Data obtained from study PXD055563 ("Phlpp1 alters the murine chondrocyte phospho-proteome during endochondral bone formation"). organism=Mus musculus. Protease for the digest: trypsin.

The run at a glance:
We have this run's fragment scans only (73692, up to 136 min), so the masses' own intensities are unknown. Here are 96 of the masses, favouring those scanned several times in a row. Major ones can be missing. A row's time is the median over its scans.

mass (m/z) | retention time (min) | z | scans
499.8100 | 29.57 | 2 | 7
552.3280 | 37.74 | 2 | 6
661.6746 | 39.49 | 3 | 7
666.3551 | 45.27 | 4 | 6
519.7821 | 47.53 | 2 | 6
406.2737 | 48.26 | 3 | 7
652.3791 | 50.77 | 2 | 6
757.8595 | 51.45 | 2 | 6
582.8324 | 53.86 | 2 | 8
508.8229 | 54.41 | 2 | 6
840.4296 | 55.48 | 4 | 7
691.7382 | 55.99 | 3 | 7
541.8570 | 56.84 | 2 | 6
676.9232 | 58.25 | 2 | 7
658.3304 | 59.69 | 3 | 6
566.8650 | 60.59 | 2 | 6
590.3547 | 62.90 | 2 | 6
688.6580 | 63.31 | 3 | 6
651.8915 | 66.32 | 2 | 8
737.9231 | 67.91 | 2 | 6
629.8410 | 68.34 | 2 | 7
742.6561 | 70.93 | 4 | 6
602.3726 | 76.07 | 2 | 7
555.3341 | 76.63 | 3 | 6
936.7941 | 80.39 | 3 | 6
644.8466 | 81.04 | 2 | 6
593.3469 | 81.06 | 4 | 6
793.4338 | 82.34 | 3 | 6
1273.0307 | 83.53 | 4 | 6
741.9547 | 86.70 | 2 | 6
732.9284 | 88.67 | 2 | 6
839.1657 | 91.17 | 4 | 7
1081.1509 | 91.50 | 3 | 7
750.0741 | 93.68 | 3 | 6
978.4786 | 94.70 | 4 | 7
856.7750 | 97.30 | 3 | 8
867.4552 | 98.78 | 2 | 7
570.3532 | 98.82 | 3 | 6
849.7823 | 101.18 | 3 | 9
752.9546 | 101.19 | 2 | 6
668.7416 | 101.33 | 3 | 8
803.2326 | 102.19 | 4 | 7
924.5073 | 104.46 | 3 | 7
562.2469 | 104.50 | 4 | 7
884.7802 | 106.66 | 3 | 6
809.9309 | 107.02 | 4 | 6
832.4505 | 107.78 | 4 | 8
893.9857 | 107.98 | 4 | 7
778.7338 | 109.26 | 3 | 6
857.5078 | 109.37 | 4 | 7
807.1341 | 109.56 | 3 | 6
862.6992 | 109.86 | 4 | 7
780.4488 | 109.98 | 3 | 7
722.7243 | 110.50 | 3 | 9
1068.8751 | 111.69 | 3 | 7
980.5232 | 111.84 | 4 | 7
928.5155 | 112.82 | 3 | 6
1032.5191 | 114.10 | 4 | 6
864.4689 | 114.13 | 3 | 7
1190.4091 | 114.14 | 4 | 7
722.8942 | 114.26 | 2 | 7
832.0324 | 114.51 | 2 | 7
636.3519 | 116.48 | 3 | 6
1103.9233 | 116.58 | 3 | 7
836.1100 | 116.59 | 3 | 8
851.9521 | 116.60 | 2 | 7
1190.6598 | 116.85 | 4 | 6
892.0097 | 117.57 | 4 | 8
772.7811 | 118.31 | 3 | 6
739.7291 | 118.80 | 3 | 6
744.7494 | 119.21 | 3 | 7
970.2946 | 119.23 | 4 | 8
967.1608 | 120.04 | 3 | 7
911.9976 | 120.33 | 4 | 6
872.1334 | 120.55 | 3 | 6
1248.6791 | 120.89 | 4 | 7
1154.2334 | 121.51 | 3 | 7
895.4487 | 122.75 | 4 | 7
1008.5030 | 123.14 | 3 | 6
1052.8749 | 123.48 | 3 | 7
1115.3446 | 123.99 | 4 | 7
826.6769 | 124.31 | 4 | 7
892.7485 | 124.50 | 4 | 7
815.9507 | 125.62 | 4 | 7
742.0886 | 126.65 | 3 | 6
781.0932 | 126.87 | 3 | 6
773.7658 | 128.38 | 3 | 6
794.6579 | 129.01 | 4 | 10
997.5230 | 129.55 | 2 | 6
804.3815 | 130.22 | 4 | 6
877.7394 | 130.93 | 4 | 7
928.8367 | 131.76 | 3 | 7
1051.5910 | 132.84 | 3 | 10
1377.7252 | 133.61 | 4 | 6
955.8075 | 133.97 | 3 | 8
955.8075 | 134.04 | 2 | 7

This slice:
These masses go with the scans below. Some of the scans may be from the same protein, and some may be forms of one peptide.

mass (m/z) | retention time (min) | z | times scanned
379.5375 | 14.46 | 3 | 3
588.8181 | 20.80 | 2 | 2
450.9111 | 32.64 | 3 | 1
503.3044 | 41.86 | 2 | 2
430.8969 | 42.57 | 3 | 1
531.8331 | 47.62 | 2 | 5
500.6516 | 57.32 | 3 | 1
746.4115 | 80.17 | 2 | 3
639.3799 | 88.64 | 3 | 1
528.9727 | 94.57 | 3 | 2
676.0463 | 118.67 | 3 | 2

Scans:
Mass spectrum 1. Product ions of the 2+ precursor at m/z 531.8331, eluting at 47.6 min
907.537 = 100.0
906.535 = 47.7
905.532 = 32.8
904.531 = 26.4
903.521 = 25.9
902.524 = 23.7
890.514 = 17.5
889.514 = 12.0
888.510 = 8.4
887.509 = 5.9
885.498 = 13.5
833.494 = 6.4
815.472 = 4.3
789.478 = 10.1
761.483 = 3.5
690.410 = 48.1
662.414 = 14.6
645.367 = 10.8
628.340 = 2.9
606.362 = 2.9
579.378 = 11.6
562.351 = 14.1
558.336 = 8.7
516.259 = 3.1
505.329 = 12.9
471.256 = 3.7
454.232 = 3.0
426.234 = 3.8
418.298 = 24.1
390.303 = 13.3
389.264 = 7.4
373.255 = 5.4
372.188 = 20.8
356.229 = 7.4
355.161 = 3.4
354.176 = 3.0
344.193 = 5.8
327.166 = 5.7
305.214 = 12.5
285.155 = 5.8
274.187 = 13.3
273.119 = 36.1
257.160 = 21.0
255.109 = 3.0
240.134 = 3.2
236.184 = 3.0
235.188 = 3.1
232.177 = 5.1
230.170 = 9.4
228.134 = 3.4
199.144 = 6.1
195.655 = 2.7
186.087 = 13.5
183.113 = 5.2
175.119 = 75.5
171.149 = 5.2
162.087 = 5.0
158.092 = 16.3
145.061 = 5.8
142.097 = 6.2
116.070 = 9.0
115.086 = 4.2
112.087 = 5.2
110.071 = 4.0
Fragment annotation: 112.09 immonium R-NH3, 158.09 y1-NH3+, 175.12 y1+, 255.11 internal SGQ-H2O, 257.16 y2-NH3+, 273.12 internal SGQ, 274.19 y2+, 285.16 internal GQV, 305.21 whole tag, 356.23 y3-NH3+, 372.19 internal SGQV, 373.26 y3+, 390.30 a1+, 418.30 b1+, 505.33 b2+, 558.34 y5+, 562.35 b3+, 628.34 y6-NH3+, 645.37 y6+, 662.41 a4+, 690.41 b4+, 761.48 a5+, 789.48 b5+
Match: (tmtpro)-ISGQVVR (near certain, 99%)
Source protein: DNA replication licensing factor MCM6 (Mcm6, P97311)

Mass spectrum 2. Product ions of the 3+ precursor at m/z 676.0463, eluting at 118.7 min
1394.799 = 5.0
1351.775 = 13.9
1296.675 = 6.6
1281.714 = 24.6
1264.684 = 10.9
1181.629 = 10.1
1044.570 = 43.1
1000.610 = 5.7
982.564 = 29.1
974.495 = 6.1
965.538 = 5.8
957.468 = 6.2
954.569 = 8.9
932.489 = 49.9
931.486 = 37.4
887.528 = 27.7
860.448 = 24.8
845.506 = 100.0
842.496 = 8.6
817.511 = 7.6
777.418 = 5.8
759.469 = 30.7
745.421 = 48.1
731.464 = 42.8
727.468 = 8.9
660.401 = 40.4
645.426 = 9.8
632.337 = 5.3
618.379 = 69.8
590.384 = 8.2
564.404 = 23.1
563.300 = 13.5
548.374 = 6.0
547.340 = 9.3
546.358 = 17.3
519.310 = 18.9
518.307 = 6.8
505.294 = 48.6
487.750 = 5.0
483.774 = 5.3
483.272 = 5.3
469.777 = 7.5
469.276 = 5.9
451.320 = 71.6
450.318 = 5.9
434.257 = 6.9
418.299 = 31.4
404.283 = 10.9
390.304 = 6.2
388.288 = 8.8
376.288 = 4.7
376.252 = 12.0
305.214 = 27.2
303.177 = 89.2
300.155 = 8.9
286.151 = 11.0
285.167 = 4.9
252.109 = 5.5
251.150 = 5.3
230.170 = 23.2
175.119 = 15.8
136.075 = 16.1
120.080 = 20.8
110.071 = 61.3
Fragment annotation: 110.07 immonium H, 175.12 y1+, 251.15 internal HL, 252.11 internal NH, 285.17 y2-H2O+, 286.15 y2-NH3+, 300.16 internal LAD, 303.18 y2+, 305.21 whole tag, 376.25 b1+, 483.27 b6-NH3++, 483.77 b6-NH3++ 13C, 505.29 b2+, 590.38 a3+, 618.38 b3+, 632.34 y5+, 731.46 b4+, 745.42 y6+, 817.51 a5+, 845.51 b5+, 860.45 y7+, 931.49 y8+, 954.57 a6+, 965.54 b6-NH3+, 982.56 b6+, 1044.57 y9+, 1181.63 y10+, 1264.68 b9-NH3+, 1281.71 b9+, 1394.80 b10+
Match: (tmtpro)-AEIINHLADLLTDQR (near certain, 99%)
Source protein: Delta-1-pyrroline-5-carboxylate synthase (Aldh18a1, Q9Z110)

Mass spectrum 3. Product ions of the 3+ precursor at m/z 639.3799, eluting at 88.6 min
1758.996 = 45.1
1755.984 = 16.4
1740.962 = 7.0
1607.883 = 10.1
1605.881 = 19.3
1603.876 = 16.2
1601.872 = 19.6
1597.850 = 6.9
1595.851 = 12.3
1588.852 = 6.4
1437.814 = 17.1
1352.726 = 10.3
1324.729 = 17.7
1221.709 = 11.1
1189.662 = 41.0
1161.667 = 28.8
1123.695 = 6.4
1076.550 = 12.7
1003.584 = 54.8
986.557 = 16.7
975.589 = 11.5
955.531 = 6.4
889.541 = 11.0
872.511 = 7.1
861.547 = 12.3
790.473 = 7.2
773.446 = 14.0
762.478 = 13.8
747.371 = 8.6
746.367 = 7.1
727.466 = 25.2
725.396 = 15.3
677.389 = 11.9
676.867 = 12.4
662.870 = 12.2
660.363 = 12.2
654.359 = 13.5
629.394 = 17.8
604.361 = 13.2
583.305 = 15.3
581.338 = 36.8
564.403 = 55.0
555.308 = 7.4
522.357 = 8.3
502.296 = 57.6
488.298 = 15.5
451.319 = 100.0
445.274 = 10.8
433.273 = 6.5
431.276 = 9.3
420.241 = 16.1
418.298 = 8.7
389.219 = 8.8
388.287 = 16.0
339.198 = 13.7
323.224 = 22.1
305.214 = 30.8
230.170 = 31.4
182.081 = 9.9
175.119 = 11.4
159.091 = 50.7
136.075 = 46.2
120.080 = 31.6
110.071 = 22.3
Fragment annotation: 136.08 immonium Y, 159.09 immonium W, 305.21 whole tag, 339.20 b3++, 445.27 b5++, 451.32 y1+, 502.30 b6++, 564.40 y2+, 660.36 b3-NH3+, 676.87 b8++, 677.39 b3+, 727.47 y3+, 762.48 a4+, 773.45 b4-NH3+, 790.47 b4+, 861.55 a5+, 872.51 b5-NH3+, 889.54 b5+, 975.59 a6+, 986.56 b6-NH3+, 1003.58 b6+, 1161.67 a7+, 1189.66 b7+, 1324.73 a8+, 1352.73 b8+, 1437.81 y9-H2O+
Match: (tmtpro)-RSELVNWYLK(tmtpro) (near certain, 99%)
Source protein: DNA replication licensing factor MCM6 (Mcm6, P97311)

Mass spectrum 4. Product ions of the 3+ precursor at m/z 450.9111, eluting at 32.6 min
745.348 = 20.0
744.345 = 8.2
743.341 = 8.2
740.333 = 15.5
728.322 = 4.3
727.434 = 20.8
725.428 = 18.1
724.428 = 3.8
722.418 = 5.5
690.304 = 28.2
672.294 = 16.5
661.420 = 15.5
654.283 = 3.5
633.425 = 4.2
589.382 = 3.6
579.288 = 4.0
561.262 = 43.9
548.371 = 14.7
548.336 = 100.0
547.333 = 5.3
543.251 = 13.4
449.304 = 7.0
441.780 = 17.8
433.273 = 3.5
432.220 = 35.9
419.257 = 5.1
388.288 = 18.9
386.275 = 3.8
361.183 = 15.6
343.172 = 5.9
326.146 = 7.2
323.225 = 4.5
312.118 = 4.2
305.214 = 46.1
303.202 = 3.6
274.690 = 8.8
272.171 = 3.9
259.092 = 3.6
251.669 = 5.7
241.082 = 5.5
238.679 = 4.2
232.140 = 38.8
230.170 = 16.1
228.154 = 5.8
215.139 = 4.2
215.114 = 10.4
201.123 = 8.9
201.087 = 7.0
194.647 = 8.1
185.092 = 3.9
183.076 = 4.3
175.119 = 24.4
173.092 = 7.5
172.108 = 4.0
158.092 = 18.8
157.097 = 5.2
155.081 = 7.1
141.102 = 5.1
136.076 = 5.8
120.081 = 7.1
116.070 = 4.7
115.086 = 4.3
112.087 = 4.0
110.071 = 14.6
Fragment annotation: 112.09 immonium R-NH3, 158.09 y1-NH3+, 173.09 internal EA-CO, 175.12 y1+, 183.08 internal EA-H2O, 201.09 internal EA, 215.11 y2-NH3+, 232.14 y2+, 241.08 internal EE-H2O, 259.09 internal EE, 305.21 whole tag, 343.17 y3-H2O+, 361.18 y3+, 432.22 y4+, 543.25 y5-H2O+, 548.34 b2+, 561.26 y5+, 633.43 a3+, 661.42 b3+, 672.29 y6-H2O+, 690.30 y6+
Match: K(tmtpro)DLEEAEGR (near certain, 98%)
Source protein: Delta-1-pyrroline-5-carboxylate synthase (Aldh18a1, Q9Z110)

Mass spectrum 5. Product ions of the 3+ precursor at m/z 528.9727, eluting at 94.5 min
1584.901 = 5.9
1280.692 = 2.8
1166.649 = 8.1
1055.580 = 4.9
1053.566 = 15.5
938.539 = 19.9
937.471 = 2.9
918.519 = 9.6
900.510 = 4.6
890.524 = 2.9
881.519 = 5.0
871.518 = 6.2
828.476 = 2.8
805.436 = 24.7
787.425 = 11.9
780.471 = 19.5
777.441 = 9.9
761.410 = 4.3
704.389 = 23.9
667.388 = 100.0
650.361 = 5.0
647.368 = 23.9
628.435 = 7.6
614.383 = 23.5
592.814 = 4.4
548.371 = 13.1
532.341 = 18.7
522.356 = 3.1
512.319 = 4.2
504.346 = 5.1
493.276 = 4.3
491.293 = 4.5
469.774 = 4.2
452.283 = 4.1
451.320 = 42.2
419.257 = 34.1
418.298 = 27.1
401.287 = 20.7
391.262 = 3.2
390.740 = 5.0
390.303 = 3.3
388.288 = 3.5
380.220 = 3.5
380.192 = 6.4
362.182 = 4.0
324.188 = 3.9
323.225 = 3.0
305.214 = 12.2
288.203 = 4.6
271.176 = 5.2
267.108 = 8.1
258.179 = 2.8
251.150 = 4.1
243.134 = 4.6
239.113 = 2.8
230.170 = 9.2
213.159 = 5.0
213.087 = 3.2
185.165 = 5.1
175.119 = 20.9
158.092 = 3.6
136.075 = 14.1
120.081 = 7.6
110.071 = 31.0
Fragment annotation: 110.07 immonium H, 158.09 y1-NH3+, 175.12 y1+, 239.11 internal HE-CO, 243.13 internal EL, 251.15 internal LH, 267.11 internal HE, 271.18 y2-NH3+, 288.20 y2+, 305.21 whole tag, 362.18 internal LHE-H2O, 380.19 internal LHE, 390.74 y6++, 391.26 a1+, 401.29 y3+, 419.26 b1+, 469.77 y8++, 493.28 internal LHEL, 504.35 a2+, 512.32 y4-H2O+, 532.34 b2+, 592.81 b8++, 647.37 b3+, 650.36 y5-NH3+, 667.39 y5+, 704.39 b4+, 777.44 a5+, 780.47 y6+, 787.43 b5-H2O+, 805.44 b5+, 881.52 y7+, 890.52 a6+, 900.51 b6-H2O+, 918.52 b6+, 938.54 y8+, 1053.57 y9+, 1055.58 b7+, 1166.65 y10+, 1584.90 precursor+
Match: (tmtpro)-NLN(deam)GTLHELLR (near certain, 99%)
Source protein: Delta-1-pyrroline-5-carboxylate synthase (Aldh18a1, Q9Z110)

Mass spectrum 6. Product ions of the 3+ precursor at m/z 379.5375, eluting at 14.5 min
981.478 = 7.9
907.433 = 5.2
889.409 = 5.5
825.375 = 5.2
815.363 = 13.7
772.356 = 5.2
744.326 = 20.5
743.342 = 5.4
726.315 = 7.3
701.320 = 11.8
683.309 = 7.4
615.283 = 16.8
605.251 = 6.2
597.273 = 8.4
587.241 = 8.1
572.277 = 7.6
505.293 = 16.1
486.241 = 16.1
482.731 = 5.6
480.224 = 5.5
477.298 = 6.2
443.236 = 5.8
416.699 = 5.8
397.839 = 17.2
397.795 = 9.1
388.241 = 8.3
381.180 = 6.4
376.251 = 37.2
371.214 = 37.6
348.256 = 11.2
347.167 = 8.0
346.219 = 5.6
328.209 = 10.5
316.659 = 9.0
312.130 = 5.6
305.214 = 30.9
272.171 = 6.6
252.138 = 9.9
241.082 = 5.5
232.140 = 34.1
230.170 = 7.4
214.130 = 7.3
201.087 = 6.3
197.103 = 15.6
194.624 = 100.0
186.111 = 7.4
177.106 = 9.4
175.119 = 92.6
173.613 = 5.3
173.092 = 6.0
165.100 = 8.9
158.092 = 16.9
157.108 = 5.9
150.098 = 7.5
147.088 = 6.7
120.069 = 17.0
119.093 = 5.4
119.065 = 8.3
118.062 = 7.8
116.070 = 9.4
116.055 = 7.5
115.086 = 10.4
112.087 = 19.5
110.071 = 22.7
Fragment annotation: 112.09 immonium R-NH3, 157.11 y1-H2O+, 158.09 y1-NH3+, 175.12 y1+, 186.11 y3-NH3++, 194.62 y3++, 214.13 internal GR, 252.14 y4++, 305.21 whole tag, 316.66 y5++, 348.26 a1+, 371.21 y3-NH3+, 376.25 b1+, 381.18 y6++, 388.24 y3+, 477.30 a2+, 486.24 y4-NH3+, 505.29 b2+, 615.28 y5-NH3+, 743.34 y6-H2O+, 744.33 y6-NH3+
Match: (tmtpro)-AEEDGRR (near certain, 99%)
Source protein: Cleavage and polyadenylation specificity factor subunit 1 (Cpsf1, Q9EPU4)

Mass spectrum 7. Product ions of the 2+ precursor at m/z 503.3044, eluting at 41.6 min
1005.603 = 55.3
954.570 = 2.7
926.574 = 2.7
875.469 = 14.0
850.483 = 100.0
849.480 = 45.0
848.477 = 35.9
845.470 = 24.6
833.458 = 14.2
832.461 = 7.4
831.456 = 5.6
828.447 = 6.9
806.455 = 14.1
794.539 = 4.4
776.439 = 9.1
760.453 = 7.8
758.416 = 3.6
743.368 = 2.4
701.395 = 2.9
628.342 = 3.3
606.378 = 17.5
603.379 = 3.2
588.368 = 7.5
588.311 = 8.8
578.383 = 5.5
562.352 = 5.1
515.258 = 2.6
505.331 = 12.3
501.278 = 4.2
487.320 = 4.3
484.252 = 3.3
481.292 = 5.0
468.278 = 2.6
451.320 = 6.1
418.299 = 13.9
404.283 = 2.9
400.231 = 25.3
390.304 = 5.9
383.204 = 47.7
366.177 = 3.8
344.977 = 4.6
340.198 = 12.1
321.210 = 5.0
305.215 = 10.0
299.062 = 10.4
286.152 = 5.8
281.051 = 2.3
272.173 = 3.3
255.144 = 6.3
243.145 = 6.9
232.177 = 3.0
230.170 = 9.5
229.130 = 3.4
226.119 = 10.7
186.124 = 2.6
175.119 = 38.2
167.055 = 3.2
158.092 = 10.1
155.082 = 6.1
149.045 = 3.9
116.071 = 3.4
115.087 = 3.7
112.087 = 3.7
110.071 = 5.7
Fragment annotation: 112.09 immonium R-NH3, 158.09 y1-NH3+, 175.12 y1+, 226.12 internal PGA, 229.13 y2-NH3+, 286.15 y3-NH3+, 305.22 whole tag, 383.20 y4-NH3+, 390.30 a1+, 400.23 y4+, 418.30 b1+, 484.25 y5-NH3+, 487.32 b2-H2O+, 501.28 y5+, 505.33 b2+, 578.38 a3+, 588.31 y6+, 588.37 b3-H2O+, 606.38 b3+, 760.45 b5+, 1005.60 precursor+
Match: (tmtpro)-LSTPGAR (near certain, 99%)
Source protein: DNA replication licensing factor MCM6 (Mcm6, P97311)

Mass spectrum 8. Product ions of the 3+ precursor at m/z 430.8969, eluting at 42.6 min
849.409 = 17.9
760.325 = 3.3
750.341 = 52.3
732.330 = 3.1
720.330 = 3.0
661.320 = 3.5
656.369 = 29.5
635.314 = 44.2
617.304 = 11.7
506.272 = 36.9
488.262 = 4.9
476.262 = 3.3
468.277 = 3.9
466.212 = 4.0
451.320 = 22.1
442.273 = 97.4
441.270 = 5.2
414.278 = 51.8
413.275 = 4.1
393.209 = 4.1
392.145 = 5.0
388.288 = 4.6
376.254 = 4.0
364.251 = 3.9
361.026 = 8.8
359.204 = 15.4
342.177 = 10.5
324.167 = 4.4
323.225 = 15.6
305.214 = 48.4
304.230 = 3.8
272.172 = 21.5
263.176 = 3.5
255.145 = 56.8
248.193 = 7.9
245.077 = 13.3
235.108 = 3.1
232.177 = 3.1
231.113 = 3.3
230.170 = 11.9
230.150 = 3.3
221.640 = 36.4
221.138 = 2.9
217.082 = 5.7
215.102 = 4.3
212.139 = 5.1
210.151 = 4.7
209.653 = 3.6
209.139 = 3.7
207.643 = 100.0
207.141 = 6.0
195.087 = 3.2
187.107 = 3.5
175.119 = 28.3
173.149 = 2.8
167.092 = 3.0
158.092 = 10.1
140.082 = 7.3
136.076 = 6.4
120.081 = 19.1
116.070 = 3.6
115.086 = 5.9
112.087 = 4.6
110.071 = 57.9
Fragment annotation: 110.07 immonium H, 112.09 immonium R-NH3, 120.08 immonium F, 158.09 y1-NH3+, 175.12 y1+, 187.11 internal VD-CO, 215.10 internal VD, 217.08 internal DE-CO, 221.64 b1++, 235.11 internal FS, 245.08 internal DE, 255.15 y2-NH3+, 272.17 y2+, 305.21 whole tag, 342.18 y3-NH3+, 359.20 y3+, 392.15 internal DEF, 393.21 b4++, 414.28 a1+, 442.27 b1+, 488.26 y4-H2O+, 506.27 y4+, 617.30 y5-H2O+, 635.31 y5+, 656.37 b3+, 732.33 y6-H2O+, 750.34 y6+, 849.41 y7+
Match: (tmtpro)-HVDEFSPR (near certain, 99%)
Source protein: DNA replication licensing factor MCM6 (Mcm6, P97311)

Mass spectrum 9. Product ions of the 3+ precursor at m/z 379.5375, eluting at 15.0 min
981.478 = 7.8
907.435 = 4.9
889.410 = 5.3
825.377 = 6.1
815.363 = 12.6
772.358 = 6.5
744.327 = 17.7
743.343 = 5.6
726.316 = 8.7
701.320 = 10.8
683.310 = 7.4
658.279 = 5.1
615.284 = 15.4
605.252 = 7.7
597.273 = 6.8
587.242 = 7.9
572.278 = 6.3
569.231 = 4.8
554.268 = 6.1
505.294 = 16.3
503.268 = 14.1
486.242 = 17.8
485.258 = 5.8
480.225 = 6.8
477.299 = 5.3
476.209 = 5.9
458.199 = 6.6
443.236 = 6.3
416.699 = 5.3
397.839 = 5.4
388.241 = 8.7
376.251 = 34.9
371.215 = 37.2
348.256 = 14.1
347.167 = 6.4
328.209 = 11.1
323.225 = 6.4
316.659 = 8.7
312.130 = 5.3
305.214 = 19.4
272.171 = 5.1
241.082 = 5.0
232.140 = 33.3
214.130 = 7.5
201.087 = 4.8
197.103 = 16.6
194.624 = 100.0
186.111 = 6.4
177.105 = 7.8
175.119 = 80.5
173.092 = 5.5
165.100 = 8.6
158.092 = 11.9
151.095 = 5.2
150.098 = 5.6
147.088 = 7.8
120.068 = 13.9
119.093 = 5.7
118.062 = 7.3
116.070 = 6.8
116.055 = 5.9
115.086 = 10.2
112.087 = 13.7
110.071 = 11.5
Same precursor as scan 6. The peaks in common include scan 6's b1+, b2+, y1+, y3+, y3++ and y5++.
Fragment annotation: 112.09 immonium R-NH3, 158.09 y1-NH3+, 175.12 y1+, 186.11 y3-NH3++, 194.62 y3++, 214.13 internal GR, 305.21 whole tag, 316.66 y5++, 348.26 a1+, 371.22 y3-NH3+, 376.25 b1+, 388.24 y3+, 458.20 internal EDGR, 477.30 a2+, 485.26 y4-H2O+, 486.24 y4-NH3+, 503.27 y4+, 505.29 b2+, 615.28 y5-NH3+, 743.34 y6-H2O+, 744.33 y6-NH3+
Match: (tmtpro)-AEEDGRR (near certain, 99%)
Source protein: Cleavage and polyadenylation specificity factor subunit 1 (Cpsf1, Q9EPU4)

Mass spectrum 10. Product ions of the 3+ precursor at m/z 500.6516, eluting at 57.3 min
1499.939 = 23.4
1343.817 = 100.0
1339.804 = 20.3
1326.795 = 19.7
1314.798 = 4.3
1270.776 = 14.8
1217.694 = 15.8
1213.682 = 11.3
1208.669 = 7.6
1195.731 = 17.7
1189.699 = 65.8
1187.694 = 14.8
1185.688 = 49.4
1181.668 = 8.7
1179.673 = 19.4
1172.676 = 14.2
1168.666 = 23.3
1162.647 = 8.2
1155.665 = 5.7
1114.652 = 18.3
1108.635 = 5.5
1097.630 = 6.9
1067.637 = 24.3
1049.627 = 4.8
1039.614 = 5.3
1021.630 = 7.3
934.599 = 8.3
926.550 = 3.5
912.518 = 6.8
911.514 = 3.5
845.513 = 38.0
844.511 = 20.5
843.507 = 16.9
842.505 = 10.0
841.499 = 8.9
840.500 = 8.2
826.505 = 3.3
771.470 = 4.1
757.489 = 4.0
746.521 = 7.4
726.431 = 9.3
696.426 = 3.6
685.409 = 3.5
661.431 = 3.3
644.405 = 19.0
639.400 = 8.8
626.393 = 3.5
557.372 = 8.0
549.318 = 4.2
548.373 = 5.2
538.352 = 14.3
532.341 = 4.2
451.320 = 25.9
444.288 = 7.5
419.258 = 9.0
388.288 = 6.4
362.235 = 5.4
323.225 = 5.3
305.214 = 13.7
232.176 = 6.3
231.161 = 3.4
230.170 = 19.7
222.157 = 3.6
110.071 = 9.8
Fragment annotation: 231.16 b1++, 305.21 whole tag, 451.32 y1+, 538.35 y2+, 557.37 b2-NH3+, 639.40 y3+, 644.41 b3-NH3+, 661.43 b3+, 726.43 y4+, 757.49 b4-NH3+, 926.55 y6+, 1021.63 y7-H2O+, 1049.63 b7+, 1499.94 precursor+
Match: (tmtpro)-RLSLSTSK(tmtpro) (near certain, 99%)
Source protein: Delta-1-pyrroline-5-carboxylate synthase (Aldh18a1, Q9Z110)

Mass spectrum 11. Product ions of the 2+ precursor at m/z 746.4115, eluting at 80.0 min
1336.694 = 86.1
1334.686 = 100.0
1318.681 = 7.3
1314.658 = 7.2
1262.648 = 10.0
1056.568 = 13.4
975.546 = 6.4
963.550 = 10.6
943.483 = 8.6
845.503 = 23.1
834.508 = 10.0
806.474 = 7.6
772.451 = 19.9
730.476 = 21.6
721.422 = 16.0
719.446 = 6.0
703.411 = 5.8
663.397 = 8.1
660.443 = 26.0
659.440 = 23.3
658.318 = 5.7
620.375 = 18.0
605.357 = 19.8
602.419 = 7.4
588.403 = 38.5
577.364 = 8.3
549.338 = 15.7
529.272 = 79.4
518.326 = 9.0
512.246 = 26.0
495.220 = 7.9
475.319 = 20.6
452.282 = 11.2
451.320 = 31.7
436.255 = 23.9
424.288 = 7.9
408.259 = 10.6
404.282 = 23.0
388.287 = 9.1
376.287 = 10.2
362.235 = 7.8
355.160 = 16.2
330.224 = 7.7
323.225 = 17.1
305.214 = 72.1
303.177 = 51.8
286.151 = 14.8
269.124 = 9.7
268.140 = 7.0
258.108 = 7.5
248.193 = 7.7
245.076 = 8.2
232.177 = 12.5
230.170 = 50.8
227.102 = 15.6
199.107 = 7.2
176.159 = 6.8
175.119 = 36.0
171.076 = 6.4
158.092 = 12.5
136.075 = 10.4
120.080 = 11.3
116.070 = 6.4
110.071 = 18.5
Fragment annotation: 158.09 y1-NH3+, 175.12 y1+, 286.15 y2-NH3+, 303.18 y2+, 305.21 whole tag, 355.16 internal PEQ, 408.26 a1+, 436.26 b1+, 512.25 y4-NH3+, 529.27 y4+, 549.34 b2+, 620.38 b3+, 658.32 y5+, 703.41 b4-H2O+, 721.42 b4+, 834.51 b5+, 943.48 y8+, 963.55 b6+, 1056.57 y9+
Match: (tmtpro)-MLATLEPEQR (near certain, 99%)
Source protein: Delta-1-pyrroline-5-carboxylate synthase (Aldh18a1, Q9Z110)

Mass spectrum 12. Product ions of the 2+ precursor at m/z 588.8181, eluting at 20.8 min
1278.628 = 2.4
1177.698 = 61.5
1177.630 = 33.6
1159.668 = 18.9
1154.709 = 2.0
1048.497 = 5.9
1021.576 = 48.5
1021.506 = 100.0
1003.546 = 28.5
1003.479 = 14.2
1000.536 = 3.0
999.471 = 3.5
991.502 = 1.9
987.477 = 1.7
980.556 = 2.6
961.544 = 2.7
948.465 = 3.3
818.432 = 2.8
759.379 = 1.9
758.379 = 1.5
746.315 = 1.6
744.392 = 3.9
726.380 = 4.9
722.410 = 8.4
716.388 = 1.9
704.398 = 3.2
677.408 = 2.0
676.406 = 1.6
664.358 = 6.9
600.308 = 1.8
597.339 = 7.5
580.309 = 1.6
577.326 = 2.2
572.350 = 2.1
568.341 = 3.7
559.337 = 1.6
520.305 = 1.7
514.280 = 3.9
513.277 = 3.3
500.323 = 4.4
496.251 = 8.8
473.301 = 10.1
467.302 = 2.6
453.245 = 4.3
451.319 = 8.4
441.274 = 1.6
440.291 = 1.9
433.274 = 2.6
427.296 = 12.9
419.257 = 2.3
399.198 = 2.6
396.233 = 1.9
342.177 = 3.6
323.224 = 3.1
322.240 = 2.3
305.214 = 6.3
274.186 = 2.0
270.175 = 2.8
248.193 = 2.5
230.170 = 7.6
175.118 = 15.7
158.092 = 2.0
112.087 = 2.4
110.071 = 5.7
Fragment annotation: 112.09 immonium R-NH3, 158.09 y1-NH3+, 175.12 y1+, 305.21 whole tag, 342.18 y3-NH3+, 399.20 y4-NH3+, 419.26 b1+, 496.25 y5-NH3+, 513.28 y5+, 520.31 b2+, 577.33 b3+, 580.31 precursor-NH3++, 600.31 y6+, 664.36 b4+, 758.38 y8+, 818.43 b6+
Match: (tmtpro)-NTGSPGPSR (very likely, 90%)
Source protein: Receptor-interacting serine/threonine-protein kinase 2 (Ripk2, P58801)

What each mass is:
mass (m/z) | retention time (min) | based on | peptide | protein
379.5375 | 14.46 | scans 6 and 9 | (tmtpro)-AEEDGRR | Cpsf1
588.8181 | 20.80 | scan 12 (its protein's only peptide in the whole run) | (tmtpro)-NTGSPGPSR | Ripk2 (rests on one peptide)
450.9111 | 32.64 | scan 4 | K(tmtpro)DLEEAEGR | Aldh18a1
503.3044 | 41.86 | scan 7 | (tmtpro)-LSTPGAR | Mcm6
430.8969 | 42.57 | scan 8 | (tmtpro)-HVDEFSPR | Mcm6
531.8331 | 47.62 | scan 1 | (tmtpro)-ISGQVVR | Mcm6
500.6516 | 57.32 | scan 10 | (tmtpro)-RLSLSTSK(tmtpro) | Aldh18a1
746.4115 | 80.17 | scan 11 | (tmtpro)-MLATLEPEQR | Aldh18a1
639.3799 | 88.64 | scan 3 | (tmtpro)-RSELVNWYLK(tmtpro) | Mcm6
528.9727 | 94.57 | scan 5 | (tmtpro)-NLN(deam)GTLHELLR | Aldh18a1
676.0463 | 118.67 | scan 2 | (tmtpro)-AEIINHLADLLTDQR | Aldh18a1

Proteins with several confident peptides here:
- Scans 1, 3, 7 and 8: 4 peptides of DNA replication licensing factor MCM6 (Mcm6, P97311). These scans cover residues 137-143, 257-263, 408-415 and 745-754 of its 821 residues.
- Scans 2, 4, 5, 10 and 11: 5 peptides of Delta-1-pyrroline-5-carboxylate synthase (Aldh18a1, Q9Z110). These scans cover residues 202-212, 376-400, 409-417 and 425-432 of its 795 residues.